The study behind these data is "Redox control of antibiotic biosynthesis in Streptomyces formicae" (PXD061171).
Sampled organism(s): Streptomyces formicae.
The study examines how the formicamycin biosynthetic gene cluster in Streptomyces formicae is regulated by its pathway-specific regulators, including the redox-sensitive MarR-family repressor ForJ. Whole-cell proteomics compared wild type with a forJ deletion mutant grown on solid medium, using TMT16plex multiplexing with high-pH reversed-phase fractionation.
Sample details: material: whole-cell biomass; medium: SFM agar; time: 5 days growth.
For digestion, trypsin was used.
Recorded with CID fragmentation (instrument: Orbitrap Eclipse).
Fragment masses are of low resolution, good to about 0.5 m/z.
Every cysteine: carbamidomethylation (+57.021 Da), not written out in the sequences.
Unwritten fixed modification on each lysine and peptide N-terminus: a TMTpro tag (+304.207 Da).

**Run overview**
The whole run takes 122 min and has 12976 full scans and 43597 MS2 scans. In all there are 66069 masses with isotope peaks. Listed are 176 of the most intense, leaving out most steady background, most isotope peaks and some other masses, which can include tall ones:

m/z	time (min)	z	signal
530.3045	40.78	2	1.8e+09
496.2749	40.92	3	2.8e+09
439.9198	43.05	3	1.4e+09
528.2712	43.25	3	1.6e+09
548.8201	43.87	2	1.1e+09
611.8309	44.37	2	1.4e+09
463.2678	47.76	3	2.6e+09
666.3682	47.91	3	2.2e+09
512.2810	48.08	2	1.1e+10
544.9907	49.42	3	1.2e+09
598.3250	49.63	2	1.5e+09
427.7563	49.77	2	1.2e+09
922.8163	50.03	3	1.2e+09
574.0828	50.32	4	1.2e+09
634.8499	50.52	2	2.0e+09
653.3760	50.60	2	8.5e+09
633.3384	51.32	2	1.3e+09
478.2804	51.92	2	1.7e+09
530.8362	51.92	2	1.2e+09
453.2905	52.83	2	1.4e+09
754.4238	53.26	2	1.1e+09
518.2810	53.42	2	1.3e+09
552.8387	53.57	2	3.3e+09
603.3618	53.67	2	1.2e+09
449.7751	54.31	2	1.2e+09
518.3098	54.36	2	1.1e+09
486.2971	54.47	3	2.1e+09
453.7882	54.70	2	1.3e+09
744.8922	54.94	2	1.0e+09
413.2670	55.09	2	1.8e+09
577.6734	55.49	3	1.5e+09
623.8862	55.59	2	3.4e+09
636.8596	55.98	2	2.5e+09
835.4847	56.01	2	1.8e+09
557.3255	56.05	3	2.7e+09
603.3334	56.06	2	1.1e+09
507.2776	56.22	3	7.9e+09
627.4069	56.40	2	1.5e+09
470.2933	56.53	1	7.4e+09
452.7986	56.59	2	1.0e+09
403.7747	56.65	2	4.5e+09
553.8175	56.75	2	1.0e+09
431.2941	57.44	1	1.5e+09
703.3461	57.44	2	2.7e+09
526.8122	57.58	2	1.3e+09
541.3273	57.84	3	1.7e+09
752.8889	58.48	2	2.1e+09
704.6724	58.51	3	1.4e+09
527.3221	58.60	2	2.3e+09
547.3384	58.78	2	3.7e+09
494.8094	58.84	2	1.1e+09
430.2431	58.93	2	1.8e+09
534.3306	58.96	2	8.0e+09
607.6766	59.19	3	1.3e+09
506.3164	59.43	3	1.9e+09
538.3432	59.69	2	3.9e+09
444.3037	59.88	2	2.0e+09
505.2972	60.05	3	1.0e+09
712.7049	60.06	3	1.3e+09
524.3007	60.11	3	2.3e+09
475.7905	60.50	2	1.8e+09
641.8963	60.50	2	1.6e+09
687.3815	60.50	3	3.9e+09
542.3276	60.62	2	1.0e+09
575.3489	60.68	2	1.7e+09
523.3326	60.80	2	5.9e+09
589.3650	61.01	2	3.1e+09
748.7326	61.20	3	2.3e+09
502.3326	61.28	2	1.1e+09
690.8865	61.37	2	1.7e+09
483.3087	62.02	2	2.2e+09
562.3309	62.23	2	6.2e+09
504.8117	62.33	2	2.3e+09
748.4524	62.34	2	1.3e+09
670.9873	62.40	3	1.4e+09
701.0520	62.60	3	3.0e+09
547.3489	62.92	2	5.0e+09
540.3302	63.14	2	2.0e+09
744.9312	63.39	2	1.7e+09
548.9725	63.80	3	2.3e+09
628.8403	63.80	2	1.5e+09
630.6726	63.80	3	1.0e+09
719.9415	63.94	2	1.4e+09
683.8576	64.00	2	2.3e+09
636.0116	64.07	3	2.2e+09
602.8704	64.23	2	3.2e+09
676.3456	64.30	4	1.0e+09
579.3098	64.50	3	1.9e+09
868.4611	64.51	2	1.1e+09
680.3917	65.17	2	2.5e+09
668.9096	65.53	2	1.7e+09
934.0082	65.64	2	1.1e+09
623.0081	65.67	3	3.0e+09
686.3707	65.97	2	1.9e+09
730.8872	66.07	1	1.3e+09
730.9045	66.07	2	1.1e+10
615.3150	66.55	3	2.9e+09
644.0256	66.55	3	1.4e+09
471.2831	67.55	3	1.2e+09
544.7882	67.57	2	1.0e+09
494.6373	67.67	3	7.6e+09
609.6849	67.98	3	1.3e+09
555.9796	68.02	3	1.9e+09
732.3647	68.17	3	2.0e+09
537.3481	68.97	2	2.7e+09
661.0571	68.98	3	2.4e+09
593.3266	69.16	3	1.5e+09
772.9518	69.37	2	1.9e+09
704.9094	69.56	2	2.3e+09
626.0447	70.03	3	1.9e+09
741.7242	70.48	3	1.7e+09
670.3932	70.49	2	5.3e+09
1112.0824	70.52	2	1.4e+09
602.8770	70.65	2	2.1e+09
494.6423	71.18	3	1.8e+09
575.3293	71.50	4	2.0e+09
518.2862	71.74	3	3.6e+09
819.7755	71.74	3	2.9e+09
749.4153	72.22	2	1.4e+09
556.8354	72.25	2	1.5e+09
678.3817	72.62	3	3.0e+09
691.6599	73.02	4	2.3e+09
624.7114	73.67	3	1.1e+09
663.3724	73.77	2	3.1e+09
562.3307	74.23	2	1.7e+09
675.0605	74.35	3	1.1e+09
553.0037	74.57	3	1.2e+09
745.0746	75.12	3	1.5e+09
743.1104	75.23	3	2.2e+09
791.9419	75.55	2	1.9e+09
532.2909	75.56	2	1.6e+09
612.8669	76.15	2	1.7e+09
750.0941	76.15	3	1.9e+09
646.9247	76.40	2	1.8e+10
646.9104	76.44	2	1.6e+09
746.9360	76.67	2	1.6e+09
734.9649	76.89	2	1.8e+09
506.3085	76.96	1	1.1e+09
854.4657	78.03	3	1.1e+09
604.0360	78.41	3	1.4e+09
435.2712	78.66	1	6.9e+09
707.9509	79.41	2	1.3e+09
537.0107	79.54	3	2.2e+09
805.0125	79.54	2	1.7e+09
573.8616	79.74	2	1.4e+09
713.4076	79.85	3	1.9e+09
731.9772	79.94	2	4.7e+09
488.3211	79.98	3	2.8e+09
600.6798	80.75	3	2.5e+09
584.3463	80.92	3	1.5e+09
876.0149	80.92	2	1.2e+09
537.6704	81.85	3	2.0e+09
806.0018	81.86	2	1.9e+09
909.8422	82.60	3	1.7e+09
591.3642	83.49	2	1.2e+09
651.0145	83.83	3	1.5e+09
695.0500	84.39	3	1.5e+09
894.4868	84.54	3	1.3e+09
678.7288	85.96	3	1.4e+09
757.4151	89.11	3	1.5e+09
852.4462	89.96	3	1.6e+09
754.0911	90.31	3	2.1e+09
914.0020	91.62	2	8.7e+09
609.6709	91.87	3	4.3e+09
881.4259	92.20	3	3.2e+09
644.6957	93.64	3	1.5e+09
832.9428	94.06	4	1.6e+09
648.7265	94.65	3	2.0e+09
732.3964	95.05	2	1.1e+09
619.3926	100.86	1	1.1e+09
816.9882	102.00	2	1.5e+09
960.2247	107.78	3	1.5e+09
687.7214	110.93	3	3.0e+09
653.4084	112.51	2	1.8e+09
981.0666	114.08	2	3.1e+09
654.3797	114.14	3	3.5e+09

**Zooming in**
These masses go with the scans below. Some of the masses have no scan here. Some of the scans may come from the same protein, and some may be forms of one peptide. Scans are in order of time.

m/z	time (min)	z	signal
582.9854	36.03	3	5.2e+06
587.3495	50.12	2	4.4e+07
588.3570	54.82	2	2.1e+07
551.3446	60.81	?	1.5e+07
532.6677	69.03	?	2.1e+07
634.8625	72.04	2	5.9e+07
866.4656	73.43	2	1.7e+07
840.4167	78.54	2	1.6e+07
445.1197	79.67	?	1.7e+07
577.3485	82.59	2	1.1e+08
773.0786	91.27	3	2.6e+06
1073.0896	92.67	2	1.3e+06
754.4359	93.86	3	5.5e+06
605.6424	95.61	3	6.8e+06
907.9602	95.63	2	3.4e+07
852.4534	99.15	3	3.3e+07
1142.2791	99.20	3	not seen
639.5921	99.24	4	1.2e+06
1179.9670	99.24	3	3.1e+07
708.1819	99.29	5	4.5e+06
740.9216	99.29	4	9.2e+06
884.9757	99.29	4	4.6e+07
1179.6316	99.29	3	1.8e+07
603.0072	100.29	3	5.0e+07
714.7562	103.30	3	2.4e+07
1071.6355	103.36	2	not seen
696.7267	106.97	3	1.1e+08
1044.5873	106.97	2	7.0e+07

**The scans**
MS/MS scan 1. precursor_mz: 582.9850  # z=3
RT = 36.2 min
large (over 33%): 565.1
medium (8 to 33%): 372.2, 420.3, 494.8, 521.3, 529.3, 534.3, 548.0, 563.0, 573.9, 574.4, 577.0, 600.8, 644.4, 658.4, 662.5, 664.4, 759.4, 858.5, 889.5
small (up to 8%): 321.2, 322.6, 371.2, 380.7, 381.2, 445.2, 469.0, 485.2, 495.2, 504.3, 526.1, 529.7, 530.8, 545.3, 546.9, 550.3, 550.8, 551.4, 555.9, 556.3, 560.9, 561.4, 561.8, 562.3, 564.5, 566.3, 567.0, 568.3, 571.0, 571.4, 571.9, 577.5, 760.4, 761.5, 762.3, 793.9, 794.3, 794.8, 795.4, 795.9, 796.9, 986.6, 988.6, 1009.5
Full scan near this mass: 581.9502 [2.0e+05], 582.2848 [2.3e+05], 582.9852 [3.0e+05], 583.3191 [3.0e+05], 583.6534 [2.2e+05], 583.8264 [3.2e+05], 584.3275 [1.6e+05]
Possible identities:
#1 AQGTVQVTHTGTSR | 99%
Interpreted peaks: {"y4": 420.3, "y5": 521.3, "y6": 658.4, "y7": 759.4, "y8": 858.5, "y9": 986.6, "b3": 561.4, "b4": 662.5, "b5": 761.5, "b6": 889.5, "b7": 988.6, "b7^2": 494.8, "b10^2": 664.4, "y10-H2O^2": 534.3, "b4-H2O": 644.4, "y7 M+1": 760.4, "b5 M+1": 762.3}

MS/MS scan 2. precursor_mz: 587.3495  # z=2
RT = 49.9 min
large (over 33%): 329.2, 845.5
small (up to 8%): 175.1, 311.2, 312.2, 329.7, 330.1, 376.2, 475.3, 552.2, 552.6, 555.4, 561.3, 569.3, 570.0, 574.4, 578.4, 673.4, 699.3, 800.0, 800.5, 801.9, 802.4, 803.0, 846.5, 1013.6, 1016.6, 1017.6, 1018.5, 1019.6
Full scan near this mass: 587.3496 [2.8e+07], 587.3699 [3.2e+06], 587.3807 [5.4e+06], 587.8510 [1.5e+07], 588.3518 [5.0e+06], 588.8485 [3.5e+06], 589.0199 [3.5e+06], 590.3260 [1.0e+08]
Possible identities:
#1 AVVVGDPGR | 99%
Interpreted peaks: {"y1": 175.1, "y3": 329.2, "b1": 376.2, "b2": 475.3, "b3": 574.4, "b4": 673.4, "b6": 845.5, "y3-NH3": 312.2, "p-H2O^2": 578.4, "b6 M+1": 846.5}

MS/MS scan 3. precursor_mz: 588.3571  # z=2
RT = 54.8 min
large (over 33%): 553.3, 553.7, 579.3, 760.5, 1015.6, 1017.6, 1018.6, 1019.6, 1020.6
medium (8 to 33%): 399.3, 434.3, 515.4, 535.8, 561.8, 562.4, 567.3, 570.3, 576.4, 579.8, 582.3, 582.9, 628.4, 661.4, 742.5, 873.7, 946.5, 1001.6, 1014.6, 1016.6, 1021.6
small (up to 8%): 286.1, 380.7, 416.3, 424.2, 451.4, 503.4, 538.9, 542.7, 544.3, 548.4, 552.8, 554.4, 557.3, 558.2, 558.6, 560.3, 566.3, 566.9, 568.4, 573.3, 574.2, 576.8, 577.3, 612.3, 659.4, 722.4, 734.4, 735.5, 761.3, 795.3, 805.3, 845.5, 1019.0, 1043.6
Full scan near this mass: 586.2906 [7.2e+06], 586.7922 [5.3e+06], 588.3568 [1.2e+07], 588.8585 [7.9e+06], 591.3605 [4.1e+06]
Possible identities:
#1 ENLVIQR | 98%
Interpreted peaks: {"y3": 416.3, "y4": 515.4, "y5": 628.4, "y6": 742.5, "b1": 434.3, "b2": 548.4, "b3": 661.4, "b4": 760.5, "b5": 873.7, "b6": 1001.6, "y2-NH3": 286.1, "y3-NH3": 399.3, "p-H2O^2": 579.3, "b4 M+1": 761.3}

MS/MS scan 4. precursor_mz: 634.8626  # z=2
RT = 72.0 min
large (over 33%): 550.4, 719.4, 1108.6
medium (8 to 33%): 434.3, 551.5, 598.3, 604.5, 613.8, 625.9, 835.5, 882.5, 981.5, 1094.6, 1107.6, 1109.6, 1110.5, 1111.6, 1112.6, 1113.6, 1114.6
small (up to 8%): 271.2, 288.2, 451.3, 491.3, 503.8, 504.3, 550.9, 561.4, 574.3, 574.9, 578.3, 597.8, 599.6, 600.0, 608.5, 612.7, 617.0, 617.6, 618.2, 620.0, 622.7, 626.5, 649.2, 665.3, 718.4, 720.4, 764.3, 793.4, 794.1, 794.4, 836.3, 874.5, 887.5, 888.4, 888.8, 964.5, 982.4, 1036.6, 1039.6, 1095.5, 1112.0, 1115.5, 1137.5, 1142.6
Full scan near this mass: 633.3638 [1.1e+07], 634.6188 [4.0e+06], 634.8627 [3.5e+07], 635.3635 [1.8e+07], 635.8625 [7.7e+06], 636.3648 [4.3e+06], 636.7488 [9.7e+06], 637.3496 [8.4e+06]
Possible identities:
#1 EGLDYVLR | 99%
Interpreted peaks: {"y2": 288.2, "y4": 550.4, "y7": 835.5, "b1": 434.3, "b2": 491.3, "b3": 604.5, "b4": 719.4, "b5": 882.5, "b6": 981.5, "b7": 1094.6, "y2-NH3": 271.2, "p-H2O^2": 625.9, "b4 M+1": 720.4, "y7 M+1": 836.3, "b6 M+1": 982.4, "b7 M+1": 1095.5}

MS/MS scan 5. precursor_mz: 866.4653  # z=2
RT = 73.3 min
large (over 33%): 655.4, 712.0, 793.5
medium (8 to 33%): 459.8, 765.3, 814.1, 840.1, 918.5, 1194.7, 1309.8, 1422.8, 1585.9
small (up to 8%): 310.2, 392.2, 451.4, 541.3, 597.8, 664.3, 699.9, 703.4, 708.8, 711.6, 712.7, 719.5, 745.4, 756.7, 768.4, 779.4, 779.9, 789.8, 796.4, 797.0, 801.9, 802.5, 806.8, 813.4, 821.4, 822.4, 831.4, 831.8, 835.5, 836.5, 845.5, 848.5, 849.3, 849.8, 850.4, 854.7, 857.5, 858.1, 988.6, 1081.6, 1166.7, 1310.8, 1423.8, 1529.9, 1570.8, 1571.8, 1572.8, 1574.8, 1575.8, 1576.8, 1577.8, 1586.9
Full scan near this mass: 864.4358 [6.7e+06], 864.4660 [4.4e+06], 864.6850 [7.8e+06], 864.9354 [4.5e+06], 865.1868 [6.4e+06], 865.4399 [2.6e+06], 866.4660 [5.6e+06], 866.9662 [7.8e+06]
Possible identities:
#1 RLQTDYIDIYQ | 99%
Interpreted peaks: {"y2": 310.2, "b5": 918.5, "b5^2": 459.8, "b6": 1081.6, "b6^2": 541.3, "b7": 1194.7, "b7^2": 597.8, "b8": 1309.8, "b8^2": 655.4, "b9": 1422.8, "b9^2": 712.0, "b10": 1585.9, "b10^2": 793.5, "y6-H2O": 796.4, "p-H2O^2": 857.5, "b8 M+1": 1310.8, "b9 M+1": 1423.8, "b10 M+1": 1586.9}

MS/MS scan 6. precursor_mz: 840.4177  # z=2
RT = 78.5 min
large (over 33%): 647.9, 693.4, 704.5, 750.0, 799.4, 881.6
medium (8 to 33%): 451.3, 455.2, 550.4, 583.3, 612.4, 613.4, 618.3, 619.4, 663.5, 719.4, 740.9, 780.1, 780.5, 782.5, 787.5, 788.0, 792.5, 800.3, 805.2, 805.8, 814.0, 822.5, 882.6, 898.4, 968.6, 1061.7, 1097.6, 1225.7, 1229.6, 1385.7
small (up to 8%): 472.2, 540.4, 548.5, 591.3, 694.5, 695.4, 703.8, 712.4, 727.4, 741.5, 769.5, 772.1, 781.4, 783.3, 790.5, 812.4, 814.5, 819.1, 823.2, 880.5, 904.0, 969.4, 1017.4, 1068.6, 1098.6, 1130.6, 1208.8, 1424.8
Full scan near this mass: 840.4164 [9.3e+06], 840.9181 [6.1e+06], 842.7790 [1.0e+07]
Possible identities:
#1 GSYGLVSEQCLY | 99%
Interpreted peaks: {"y3": 455.2, "y4": 583.3, "y5": 712.4, "y6": 799.4, "y7": 898.4, "y9": 1068.6, "b3": 612.4, "b5": 782.5, "b6": 881.6, "b7": 968.6, "b8": 1097.6, "b9": 1225.7, "b10": 1385.7, "y5-NH3": 695.4, "y7-H2O": 880.5, "b9-NH3": 1208.8, "b5 M+1": 783.3, "y6 M+1": 800.3, "b6 M+1": 882.6, "b7 M+1": 969.4, "b8 M+1": 1098.6}

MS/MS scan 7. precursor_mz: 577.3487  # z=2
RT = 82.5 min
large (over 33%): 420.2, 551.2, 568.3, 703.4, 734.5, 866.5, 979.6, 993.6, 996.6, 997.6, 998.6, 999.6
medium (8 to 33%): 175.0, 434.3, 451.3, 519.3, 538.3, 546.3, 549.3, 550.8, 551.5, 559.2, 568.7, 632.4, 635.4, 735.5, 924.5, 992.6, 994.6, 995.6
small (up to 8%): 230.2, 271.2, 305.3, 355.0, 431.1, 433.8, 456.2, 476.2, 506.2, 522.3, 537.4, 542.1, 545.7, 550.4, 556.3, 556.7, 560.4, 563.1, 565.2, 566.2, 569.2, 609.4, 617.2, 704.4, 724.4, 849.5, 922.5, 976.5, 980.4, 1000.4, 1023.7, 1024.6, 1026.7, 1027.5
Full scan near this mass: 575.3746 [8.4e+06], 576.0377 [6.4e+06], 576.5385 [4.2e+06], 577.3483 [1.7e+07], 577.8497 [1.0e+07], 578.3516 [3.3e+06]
Possible identities:
#1 DVLAYLR | 99%
Interpreted peaks: {"y1": 175.0, "y3": 451.3, "y4": 522.3, "y5": 635.4, "y6": 734.5, "b1": 420.2, "b2": 519.3, "b3": 632.4, "b4": 703.4, "b5": 866.5, "b6": 979.6, "y2-NH3": 271.2, "y3-NH3": 434.3, "p-H2O^2": 568.3, "b4 M+1": 704.4, "y6 M+1": 735.5, "b6 M+1": 980.4}

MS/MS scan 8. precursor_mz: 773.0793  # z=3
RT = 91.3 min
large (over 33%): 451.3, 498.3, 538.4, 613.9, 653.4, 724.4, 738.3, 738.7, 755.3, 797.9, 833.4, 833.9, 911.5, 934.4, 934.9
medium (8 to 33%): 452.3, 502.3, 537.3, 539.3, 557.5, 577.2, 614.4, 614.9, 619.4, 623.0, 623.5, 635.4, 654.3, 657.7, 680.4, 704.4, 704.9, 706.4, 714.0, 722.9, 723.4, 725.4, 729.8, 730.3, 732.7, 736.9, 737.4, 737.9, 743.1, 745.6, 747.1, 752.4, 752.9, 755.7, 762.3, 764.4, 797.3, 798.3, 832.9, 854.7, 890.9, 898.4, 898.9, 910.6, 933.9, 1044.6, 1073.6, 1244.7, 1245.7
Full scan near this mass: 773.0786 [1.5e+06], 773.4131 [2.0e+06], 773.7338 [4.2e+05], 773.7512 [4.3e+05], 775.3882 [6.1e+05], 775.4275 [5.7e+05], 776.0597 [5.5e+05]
Possible identities:
#1 LGFTSSFSIYDAADSK | 99%
Interpreted peaks: {"y1": 451.3, "y2": 538.4, "y3": 653.4, "y4": 724.4, "y6": 910.6, "y7": 1073.6, "y7^2": 537.3, "b4": 723.4, "b7": 1044.6, "b9": 1244.7, "b9^2": 623.0, "b10^2": 704.4, "b12^2": 797.3, "b13^2": 833.4, "b15^2": 934.4, "y3-H2O": 635.4, "b9-H2O^2": 613.9, "y1 M+1": 452.3, "y2 M+1": 539.3, "y3 M+1": 654.3, "y4 M+1": 725.4}

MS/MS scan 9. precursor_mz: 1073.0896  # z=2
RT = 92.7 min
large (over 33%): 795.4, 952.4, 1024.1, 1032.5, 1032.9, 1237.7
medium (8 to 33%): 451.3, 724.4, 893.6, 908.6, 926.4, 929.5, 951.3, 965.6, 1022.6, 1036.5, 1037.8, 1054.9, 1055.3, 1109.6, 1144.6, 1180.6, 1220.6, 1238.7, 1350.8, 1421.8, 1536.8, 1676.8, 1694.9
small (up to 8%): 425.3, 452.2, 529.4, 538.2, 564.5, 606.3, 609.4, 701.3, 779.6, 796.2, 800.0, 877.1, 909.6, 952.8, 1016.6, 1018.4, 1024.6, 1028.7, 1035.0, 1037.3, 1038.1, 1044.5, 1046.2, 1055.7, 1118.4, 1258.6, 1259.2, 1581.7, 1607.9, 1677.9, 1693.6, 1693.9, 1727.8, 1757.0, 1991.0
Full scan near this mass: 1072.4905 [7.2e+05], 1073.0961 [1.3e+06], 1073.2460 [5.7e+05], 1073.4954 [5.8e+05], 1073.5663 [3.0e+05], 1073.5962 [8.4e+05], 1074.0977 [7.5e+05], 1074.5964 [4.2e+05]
Possible identities: not identified

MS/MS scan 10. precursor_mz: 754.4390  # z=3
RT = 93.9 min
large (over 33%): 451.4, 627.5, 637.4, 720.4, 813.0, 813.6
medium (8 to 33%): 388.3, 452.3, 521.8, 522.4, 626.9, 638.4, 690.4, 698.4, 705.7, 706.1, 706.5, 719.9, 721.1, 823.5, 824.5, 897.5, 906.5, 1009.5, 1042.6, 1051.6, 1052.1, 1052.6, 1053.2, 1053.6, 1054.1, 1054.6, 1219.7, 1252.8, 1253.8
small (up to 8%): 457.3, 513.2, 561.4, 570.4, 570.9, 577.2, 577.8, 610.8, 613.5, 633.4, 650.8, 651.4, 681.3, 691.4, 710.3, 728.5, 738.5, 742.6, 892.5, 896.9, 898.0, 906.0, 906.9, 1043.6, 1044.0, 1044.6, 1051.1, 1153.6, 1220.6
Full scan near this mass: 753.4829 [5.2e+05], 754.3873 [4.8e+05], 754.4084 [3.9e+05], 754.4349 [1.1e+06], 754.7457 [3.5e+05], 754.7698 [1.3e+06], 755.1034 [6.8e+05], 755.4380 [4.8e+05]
Possible identities:
#1 RPLLEEPLWADWK | 99%
Interpreted peaks: {"y1": 451.4, "y2": 637.4, "y4": 823.5, "y5": 1009.5, "y7": 1219.7, "b5^2": 457.3, "b6": 1042.6, "b6^2": 521.8, "b7^2": 570.4, "b8": 1252.8, "b8^2": 626.9, "b9^2": 719.9, "b11^2": 813.0, "b12^2": 906.5, "b12-NH3^2 or b12-H2O^2": 897.5, "y1 M+1": 452.3, "y2 M+1": 638.4, "y4 M+1": 824.5, "b6 M+1": 1043.6, "y7 M+1": 1220.6}

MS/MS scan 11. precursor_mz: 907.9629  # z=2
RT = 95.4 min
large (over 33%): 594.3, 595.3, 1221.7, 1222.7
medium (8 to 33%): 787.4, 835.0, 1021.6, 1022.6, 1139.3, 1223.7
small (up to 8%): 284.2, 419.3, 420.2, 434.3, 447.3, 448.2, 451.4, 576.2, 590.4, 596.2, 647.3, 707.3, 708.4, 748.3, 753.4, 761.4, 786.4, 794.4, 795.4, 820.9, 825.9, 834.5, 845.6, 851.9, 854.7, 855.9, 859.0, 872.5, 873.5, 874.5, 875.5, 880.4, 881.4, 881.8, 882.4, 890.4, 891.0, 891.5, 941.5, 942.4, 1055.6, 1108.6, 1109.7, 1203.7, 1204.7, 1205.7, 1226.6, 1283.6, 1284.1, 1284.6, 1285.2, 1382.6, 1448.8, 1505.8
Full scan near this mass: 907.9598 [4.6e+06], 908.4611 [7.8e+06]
Possible identities:
#1 EGVGNLFSLPEGYE | 99%
Interpreted peaks: {"y5": 594.3, "y6": 707.3, "y7": 794.4, "y8": 941.5, "b1": 434.3, "b5": 761.4, "b7": 1021.6, "b8": 1108.6, "b9": 1221.7, "b9-H2O": 1203.7, "b9-NH3": 1204.7, "b9-NH3 M+1": 1205.7}

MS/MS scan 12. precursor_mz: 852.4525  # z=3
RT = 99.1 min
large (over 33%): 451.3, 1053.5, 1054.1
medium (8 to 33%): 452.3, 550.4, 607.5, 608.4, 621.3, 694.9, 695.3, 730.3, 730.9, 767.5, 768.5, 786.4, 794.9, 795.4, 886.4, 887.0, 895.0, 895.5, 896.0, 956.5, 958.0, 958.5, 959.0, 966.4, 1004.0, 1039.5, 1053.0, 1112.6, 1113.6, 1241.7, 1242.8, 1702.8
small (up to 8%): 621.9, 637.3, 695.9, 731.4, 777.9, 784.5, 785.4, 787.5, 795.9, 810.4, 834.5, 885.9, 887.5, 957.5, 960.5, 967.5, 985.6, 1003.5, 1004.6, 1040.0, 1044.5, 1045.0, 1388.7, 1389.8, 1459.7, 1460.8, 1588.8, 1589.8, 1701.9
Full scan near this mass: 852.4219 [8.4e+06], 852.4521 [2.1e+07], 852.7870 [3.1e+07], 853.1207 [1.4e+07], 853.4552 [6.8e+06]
Possible identities:
#1 FNGYGLGVEFAELSCGVK | 99%
Interpreted peaks: {"y1": 451.3, "y2": 550.4, "y3": 607.5, "y4": 767.5, "b4": 786.4, "b6": 956.5, "b8": 1112.6, "b9": 1241.7, "b9^2": 621.3, "b10": 1388.7, "b10^2": 695.3, "b11": 1459.7, "b11^2": 730.9, "b12": 1588.8, "b12^2": 794.9, "b13": 1701.9, "b14^2": 895.0, "b16^2": 1004.0, "b17^2": 1053.5, "a7": 985.6, "y15-NH3^2 or y15-H2O^2": 958.5, "y3 M+1": 608.4, "y4 M+1": 768.5, "b4 M+1": 787.5, "b6 M+1": 957.5, "b9 M+1": 1242.8, "b11 M+1": 1460.8, "b12 M+1": 1589.8}

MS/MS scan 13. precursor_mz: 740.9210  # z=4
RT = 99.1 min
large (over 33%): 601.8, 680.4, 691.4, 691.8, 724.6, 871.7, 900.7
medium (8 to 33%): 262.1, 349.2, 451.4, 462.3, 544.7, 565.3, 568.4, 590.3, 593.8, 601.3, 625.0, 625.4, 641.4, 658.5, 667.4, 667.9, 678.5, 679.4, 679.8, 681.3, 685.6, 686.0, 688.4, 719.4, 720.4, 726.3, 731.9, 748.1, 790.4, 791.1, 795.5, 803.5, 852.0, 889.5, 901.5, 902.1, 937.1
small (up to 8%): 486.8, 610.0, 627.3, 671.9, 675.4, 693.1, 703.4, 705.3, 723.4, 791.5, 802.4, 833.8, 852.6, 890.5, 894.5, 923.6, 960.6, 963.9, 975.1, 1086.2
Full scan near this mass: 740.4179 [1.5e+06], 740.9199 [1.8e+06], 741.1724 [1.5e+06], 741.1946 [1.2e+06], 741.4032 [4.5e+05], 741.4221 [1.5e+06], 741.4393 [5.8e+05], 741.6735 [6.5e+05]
Possible identities: no peptide assigned

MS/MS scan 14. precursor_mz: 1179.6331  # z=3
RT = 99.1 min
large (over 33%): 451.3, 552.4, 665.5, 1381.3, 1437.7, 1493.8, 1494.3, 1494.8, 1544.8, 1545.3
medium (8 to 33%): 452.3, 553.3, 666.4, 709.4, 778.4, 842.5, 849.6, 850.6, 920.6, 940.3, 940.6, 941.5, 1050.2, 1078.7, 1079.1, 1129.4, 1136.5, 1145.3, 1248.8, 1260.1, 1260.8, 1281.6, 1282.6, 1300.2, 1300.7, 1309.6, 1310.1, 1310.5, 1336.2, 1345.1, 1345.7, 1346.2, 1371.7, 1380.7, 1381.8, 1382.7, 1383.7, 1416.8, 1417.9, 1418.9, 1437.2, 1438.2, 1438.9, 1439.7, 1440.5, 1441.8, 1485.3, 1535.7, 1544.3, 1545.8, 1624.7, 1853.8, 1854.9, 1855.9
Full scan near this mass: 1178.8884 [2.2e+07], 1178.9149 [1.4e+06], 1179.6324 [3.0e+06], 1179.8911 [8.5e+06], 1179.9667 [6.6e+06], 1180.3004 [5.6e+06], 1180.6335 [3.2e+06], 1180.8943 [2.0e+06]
Possible identities:
#1 FICTNPDETGPSTEGPLPATGAVAALITK | 99%
Interpreted peaks: {"y1": 451.3, "y2": 552.4, "y3": 665.5, "y4": 778.4, "y5": 849.6, "y6": 920.6, "y10": 1248.8, "y12": 1416.8, "y15^2": 842.5, "b5": 940.6, "b8": 1281.6, "b9": 1382.7, "b14": 1853.8, "b19^2": 1145.3, "b23^2": 1309.6, "b24^2": 1345.1, "b25^2": 1380.7, "b28^2": 1544.3, "b23-H2O^2": 1300.2, "y2 M+1": 553.3, "y3 M+1": 666.4, "b8 M+1": 1282.6}

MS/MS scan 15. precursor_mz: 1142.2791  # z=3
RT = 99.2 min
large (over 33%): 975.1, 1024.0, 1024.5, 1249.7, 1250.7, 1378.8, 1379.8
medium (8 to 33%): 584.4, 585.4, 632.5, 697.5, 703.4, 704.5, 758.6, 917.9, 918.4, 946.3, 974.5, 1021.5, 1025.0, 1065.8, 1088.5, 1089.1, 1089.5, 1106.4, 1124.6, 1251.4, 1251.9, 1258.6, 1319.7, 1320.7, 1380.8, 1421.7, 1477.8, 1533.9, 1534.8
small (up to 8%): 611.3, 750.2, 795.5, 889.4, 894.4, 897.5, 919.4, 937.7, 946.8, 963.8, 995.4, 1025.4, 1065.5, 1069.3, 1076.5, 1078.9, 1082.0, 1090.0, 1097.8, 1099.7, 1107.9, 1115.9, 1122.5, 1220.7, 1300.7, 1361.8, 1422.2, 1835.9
Possible identities:
#1 VEVAPDSFAVTIDGELVEPSPAAELPLAQR | 90%
Interpreted peaks: {"y5": 584.4, "y6": 697.5, "y12": 1249.7, "y13": 1378.8, "y14": 1477.8, "y18^2": 946.3, "b3": 632.5, "b4": 703.4, "b9": 1220.7, "b10": 1319.7, "b12": 1533.9, "b15^2": 918.4, "b16^2": 974.5, "b17^2": 1024.0, "b18^2": 1089.1, "b23^2": 1300.7, "b25^2": 1421.7, "y18-H2O^2": 937.7, "y5 M+1": 585.4, "b4 M+1": 704.5, "y12 M+1": 1250.7, "b10 M+1": 1320.7, "y13 M+1": 1379.8, "b12 M+1": 1534.8}

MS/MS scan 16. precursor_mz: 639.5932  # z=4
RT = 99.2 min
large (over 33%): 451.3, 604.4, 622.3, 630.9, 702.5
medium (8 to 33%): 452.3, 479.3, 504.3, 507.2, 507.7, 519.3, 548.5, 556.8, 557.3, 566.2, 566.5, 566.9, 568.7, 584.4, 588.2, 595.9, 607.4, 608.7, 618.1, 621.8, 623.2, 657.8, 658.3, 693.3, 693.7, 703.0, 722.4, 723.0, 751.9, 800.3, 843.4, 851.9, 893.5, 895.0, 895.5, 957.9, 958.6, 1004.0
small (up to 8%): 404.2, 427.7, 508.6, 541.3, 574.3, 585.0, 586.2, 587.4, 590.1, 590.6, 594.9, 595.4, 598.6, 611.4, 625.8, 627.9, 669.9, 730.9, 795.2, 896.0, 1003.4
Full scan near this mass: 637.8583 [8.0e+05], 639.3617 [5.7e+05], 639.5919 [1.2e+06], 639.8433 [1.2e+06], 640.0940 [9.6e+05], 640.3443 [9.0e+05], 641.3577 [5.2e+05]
The same neutral mass as scan 12, in a different charge state and at about the same time. Shared peaks include scan 12's b9^2, b12^2, b14^2, y1 and y3.
Possible identities:
#1 FNGYGLGVEFAELSCGVK | 99%
Interpreted peaks: {"y1": 451.3, "y3": 607.4, "y8^2": 584.4, "y9^2": 657.8, "y10^2": 722.4, "y12^2": 800.3, "b2": 566.2, "b5": 843.4, "b9^2": 621.8, "b12^2": 795.2, "b14^2": 895.0, "a3": 595.4}

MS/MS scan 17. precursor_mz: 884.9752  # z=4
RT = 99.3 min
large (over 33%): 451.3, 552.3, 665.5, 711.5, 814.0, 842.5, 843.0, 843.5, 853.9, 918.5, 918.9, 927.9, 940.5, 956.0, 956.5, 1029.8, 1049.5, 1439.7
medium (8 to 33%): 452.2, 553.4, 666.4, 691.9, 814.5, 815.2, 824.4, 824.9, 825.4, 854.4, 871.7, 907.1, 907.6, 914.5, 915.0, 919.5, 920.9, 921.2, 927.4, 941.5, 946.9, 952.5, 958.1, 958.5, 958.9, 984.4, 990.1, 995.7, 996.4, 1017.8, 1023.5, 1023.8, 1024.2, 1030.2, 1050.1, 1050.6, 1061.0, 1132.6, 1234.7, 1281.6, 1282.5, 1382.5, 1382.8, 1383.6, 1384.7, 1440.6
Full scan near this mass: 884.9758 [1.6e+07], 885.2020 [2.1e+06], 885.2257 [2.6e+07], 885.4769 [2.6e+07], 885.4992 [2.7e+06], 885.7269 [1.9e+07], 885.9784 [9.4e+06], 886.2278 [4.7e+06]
Same neutral mass as scan 14, at another charge and at about the same time. The peaks in common include that scan's b5, b8, b9, y1, y2, y3 and y15^2.
Possible identities:
#1 FICTNPDETGPSTEGPLPATGAVAALITK | 90%
Interpreted peaks: {"y1": 451.3, "y2": 552.3, "y3": 665.5, "y14^2": 814.0, "y15^2": 842.5, "y16^2": 907.1, "y19^2": 1049.5, "b5": 940.5, "b8": 1281.6, "b9": 1382.5, "b10": 1439.7, "b14^2": 927.4, "b15^2": 956.0, "b17^2": 1061.0, "b14-H2O^2": 918.5, "b15-H2O^2": 946.9, "y2 M+1": 553.4, "y3 M+1": 666.4, "b5 M+1": 941.5, "b8 M+1": 1282.5, "b10 M+1": 1440.6}

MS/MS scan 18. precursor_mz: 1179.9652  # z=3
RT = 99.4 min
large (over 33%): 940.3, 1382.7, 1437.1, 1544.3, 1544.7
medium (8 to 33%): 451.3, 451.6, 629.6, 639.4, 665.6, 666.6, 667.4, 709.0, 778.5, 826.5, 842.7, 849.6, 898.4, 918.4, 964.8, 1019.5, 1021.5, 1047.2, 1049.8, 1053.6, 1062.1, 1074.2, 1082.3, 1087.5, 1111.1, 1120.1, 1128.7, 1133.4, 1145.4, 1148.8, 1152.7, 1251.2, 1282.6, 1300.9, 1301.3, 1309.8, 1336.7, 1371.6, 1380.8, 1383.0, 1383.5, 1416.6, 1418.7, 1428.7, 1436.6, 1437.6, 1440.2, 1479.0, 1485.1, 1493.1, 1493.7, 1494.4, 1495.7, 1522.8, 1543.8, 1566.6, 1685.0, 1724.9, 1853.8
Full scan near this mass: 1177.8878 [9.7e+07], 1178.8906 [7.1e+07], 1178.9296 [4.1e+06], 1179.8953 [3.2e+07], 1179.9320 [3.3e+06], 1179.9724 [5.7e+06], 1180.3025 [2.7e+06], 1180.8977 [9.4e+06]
Possible identities:
#1 FICTNPDETGPSTEGPLPATGAVAALITK via the M+1 peak | 85%
#2 FICTN(deam)PDETGPSTEGPLPATGAVAALITK | 10%
Interpreted peaks for the leading candidate: {"y1": 451.3, "y3": 665.6, "y4": 778.5, "y5": 849.6, "y12^2": 709.0, "y15^2": 842.7, "y19^2": 1049.8, "y21^2": 1128.7, "b4": 826.5, "b5": 940.3, "b7": 1152.7, "b9": 1382.7, "b13": 1724.9, "b14": 1853.8, "b19^2": 1145.4, "b26^2": 1437.1, "b27^2": 1493.7, "b28^2": 1544.3, "b6-H2O or y7": 1019.5}

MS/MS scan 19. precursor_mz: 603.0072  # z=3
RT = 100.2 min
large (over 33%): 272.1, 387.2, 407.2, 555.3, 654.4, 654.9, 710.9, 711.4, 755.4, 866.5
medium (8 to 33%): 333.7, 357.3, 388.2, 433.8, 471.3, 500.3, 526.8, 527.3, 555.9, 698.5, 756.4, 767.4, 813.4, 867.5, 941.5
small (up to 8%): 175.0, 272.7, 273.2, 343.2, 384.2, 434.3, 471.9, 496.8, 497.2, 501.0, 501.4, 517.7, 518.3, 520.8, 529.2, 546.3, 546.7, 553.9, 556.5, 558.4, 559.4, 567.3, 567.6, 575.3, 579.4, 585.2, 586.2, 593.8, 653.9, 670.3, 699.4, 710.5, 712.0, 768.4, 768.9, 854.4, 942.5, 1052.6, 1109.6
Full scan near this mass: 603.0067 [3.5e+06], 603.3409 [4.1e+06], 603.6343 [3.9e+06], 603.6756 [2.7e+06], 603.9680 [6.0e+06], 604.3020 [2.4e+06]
Possible identities:
#1 VYEAVWGVVLDPR | 99%
Interpreted peaks: {"y2": 272.1, "y3": 387.2, "y4": 500.3, "y6": 698.5, "y7": 755.4, "y8": 941.5, "y8^2": 471.3, "y9^2": 520.8, "b2": 567.3, "b4": 767.4, "b5": 866.5, "b5^2": 433.8, "b6": 1052.6, "b6^2": 526.8, "b7": 1109.6, "b7^2": 555.3, "b9^2": 654.4, "b10^2": 710.9, "y3 M+1": 388.2, "y6 M+1": 699.4, "y7 M+1": 756.4, "b5 M+1": 867.5, "y8 M+1": 942.5}

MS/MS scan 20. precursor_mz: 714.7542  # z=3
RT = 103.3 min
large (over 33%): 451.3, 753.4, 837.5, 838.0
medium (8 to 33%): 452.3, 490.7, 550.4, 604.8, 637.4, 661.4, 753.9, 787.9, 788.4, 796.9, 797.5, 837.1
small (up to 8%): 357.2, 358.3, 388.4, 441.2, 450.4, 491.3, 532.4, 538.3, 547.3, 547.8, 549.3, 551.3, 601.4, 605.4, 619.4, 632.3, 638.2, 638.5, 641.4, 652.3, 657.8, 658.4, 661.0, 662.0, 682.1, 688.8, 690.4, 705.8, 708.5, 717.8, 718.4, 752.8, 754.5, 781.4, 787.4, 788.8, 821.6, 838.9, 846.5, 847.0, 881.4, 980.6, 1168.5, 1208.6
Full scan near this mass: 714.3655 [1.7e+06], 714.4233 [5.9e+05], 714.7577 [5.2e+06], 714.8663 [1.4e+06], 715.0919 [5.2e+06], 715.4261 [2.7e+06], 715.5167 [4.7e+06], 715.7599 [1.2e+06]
Possible identities:
#1 SGTTTEVLDLLASVK | 99%
Interpreted peaks: {"y1": 451.3, "y2": 550.4, "y3": 637.4, "y4": 708.5, "b7": 980.6, "b7^2": 490.7, "b8^2": 547.3, "b9": 1208.6, "b9^2": 604.8, "b10^2": 661.4, "b11^2": 718.4, "b12^2": 753.4, "b14^2": 846.5, "y4-H2O": 690.4, "b14-H2O^2": 837.5, "b13-H2O^2 or y12-H2O^2": 787.9, "b13^2 or y12^2": 796.9, "y1 M+1": 452.3, "y2 M+1": 551.3}

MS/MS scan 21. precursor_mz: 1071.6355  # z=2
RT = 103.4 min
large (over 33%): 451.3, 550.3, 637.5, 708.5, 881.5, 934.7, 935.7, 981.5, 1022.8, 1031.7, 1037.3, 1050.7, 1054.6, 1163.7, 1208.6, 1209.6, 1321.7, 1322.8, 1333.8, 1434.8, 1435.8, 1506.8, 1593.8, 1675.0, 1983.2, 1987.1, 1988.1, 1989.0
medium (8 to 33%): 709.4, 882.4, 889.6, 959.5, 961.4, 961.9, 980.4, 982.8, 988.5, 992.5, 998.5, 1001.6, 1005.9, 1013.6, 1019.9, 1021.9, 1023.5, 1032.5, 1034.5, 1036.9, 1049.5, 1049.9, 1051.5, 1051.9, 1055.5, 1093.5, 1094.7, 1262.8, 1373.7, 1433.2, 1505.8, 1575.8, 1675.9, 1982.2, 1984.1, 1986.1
Same neutral mass as scan 20, in a different charge state and at about the same time. The peaks in common include that scan's b7, b9, y1, y3 and y4.
Possible identities:
#1 SGTTTEVLDLLASVK | 90%
Interpreted peaks: {"y1": 451.3, "y3": 637.5, "y4": 708.5, "y6": 934.7, "y7": 1049.9, "b6": 881.5, "b7": 980.4, "b8": 1093.5, "b9": 1208.6, "b10": 1321.7, "b11": 1434.8, "b12": 1505.8, "b3 or y2": 550.3, "y4 M+1": 709.4, "b6 M+1": 882.4, "b9 M+1": 1209.6}

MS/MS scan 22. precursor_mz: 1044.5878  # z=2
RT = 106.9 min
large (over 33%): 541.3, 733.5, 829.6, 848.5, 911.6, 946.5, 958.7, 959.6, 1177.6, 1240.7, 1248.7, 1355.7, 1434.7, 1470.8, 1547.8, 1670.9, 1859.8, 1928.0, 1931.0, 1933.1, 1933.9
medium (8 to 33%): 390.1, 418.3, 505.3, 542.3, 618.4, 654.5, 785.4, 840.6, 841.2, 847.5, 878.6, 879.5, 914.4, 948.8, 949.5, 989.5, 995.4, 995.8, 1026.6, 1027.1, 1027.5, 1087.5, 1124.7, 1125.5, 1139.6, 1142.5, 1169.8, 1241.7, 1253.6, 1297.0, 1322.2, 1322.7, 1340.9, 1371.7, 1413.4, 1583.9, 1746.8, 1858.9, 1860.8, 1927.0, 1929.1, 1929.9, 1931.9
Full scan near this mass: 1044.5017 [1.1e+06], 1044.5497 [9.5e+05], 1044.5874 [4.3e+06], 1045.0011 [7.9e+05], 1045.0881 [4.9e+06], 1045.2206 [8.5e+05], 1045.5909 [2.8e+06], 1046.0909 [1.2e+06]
Possible identities:
#1 LSLDDTVEAWLPGLVR | 99%
Interpreted peaks: {"y5": 541.3, "y6": 654.5, "y7": 840.6, "y8": 911.6, "y10": 1139.6, "y11": 1240.7, "y12": 1355.7, "y13": 1470.8, "y14": 1583.9, "y15": 1670.9, "b1": 418.3, "b2": 505.3, "b3": 618.4, "b4": 733.5, "b5": 848.5, "b6": 949.5, "b8": 1177.6, "b9": 1248.7, "b10": 1434.7, "b11": 1547.8, "y5 M+1": 542.3, "y11 M+1": 1241.7}

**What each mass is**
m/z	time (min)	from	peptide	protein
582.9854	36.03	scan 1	AQGTVQVTHTGTSR	Putative sporulation protein K (A0A291Q2A6)
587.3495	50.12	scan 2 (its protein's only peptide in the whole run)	AVVVGDPGR	Uridine phosphorylase (A0A291Q4F9) (rests on one peptide)
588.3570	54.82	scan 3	ENLVIQR	Putative sporulation protein K (A0A291Q2A6)
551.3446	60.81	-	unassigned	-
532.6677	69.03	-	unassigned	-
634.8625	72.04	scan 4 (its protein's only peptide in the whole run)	EGLDYVLR	Major facilitator superfamily MFS_1 (A0A291Q1E1) (rests on one peptide)
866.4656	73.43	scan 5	RLQTDYIDIYQ	L-fuco-beta-pyranose dehydrogenase (A0A291QA16)
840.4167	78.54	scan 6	GSYGLVSEQCLY	L-fuco-beta-pyranose dehydrogenase (A0A291QA16)
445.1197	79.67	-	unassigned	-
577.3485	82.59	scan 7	DVLAYLR	DNA 3'-5' helicase (A0A291QEG4)
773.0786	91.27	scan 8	LGFTSSFSIYDAADSK	DNA 3'-5' helicase (A0A291QEG4)
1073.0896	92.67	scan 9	unassigned	-
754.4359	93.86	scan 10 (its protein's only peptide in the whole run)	RPLLEEPLWADWK	Phytoene dehydrogenase (A0A291Q667) (rests on one peptide)
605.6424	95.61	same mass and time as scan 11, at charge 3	EGVGNLFSLPEGYE	serC
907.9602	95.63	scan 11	EGVGNLFSLPEGYE	serC
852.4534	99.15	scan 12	FNGYGLGVEFAELSCGVK	D-alanyl-D-alanine carboxypeptidase (A0A291QJL3)
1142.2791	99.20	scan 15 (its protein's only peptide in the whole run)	VEVAPDSFAVTIDGELVEPSPAAELPLAQR	ureC (rests on one peptide)
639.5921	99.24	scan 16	FNGYGLGVEFAELSCGVK	D-alanyl-D-alanine carboxypeptidase (A0A291QJL3)
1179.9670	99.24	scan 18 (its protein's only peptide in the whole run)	FICTNPDETGPSTEGPLPATGAVAALITK via the M+1 peak	Putative NagD-like phosphatase, Actinobacterial subfamily (A0A291Q8Q6) (rests on one peptide)
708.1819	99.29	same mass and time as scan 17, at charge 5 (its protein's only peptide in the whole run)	FICTNPDETGPSTEGPLPATGAVAALITK	Putative NagD-like phosphatase, Actinobacterial subfamily (A0A291Q8Q6) (rests on one peptide)
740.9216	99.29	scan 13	unassigned	-
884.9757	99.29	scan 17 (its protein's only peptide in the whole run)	FICTNPDETGPSTEGPLPATGAVAALITK	Putative NagD-like phosphatase, Actinobacterial subfamily (A0A291Q8Q6) (rests on one peptide)
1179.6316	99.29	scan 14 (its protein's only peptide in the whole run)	FICTNPDETGPSTEGPLPATGAVAALITK	Putative NagD-like phosphatase, Actinobacterial subfamily (A0A291Q8Q6) (rests on one peptide)
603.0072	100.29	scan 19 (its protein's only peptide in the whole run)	VYEAVWGVVLDPR	Putative Nudix-like regulator (A0A291QHD8) (rests on one peptide)
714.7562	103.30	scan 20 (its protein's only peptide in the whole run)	SGTTTEVLDLLASVK	Glucosamine-6-phosphate deaminase [isomerizing], alternative (A0A291Q3F9) (rests on one peptide)
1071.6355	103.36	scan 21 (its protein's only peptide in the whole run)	SGTTTEVLDLLASVK	Glucosamine-6-phosphate deaminase [isomerizing], alternative (A0A291Q3F9) (rests on one peptide)
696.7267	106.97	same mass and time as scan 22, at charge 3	LSLDDTVEAWLPGLVR	D-alanyl-D-alanine carboxypeptidase (A0A291QJL3)
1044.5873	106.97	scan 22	LSLDDTVEAWLPGLVR	D-alanyl-D-alanine carboxypeptidase (A0A291QJL3)

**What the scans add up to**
- Scans 1 and 3: 2 peptides of Putative sporulation protein K (KY5_0841, A0A291Q2A6). These scans cover residues 2-15 and 48-54 of its 801 residues.
- Scans 5 and 6: 2 peptides of L-fuco-beta-pyranose dehydrogenase (KY5_3612, A0A291QA16). These scans cover residues 119-129 and 179-190 of its 330 residues.
- Scans 7 and 8: 2 peptides of DNA 3'-5' helicase (KY5_4888, A0A291QEG4). These scans cover residues 167-182 and 461-467 of its 854 residues.
- Scans 12, 16 and 22: 2 peptides of D-alanyl-D-alanine carboxypeptidase (KY5_6636, A0A291QJL3). These scans cover residues 121-136 and 327-344 of its 402 residues.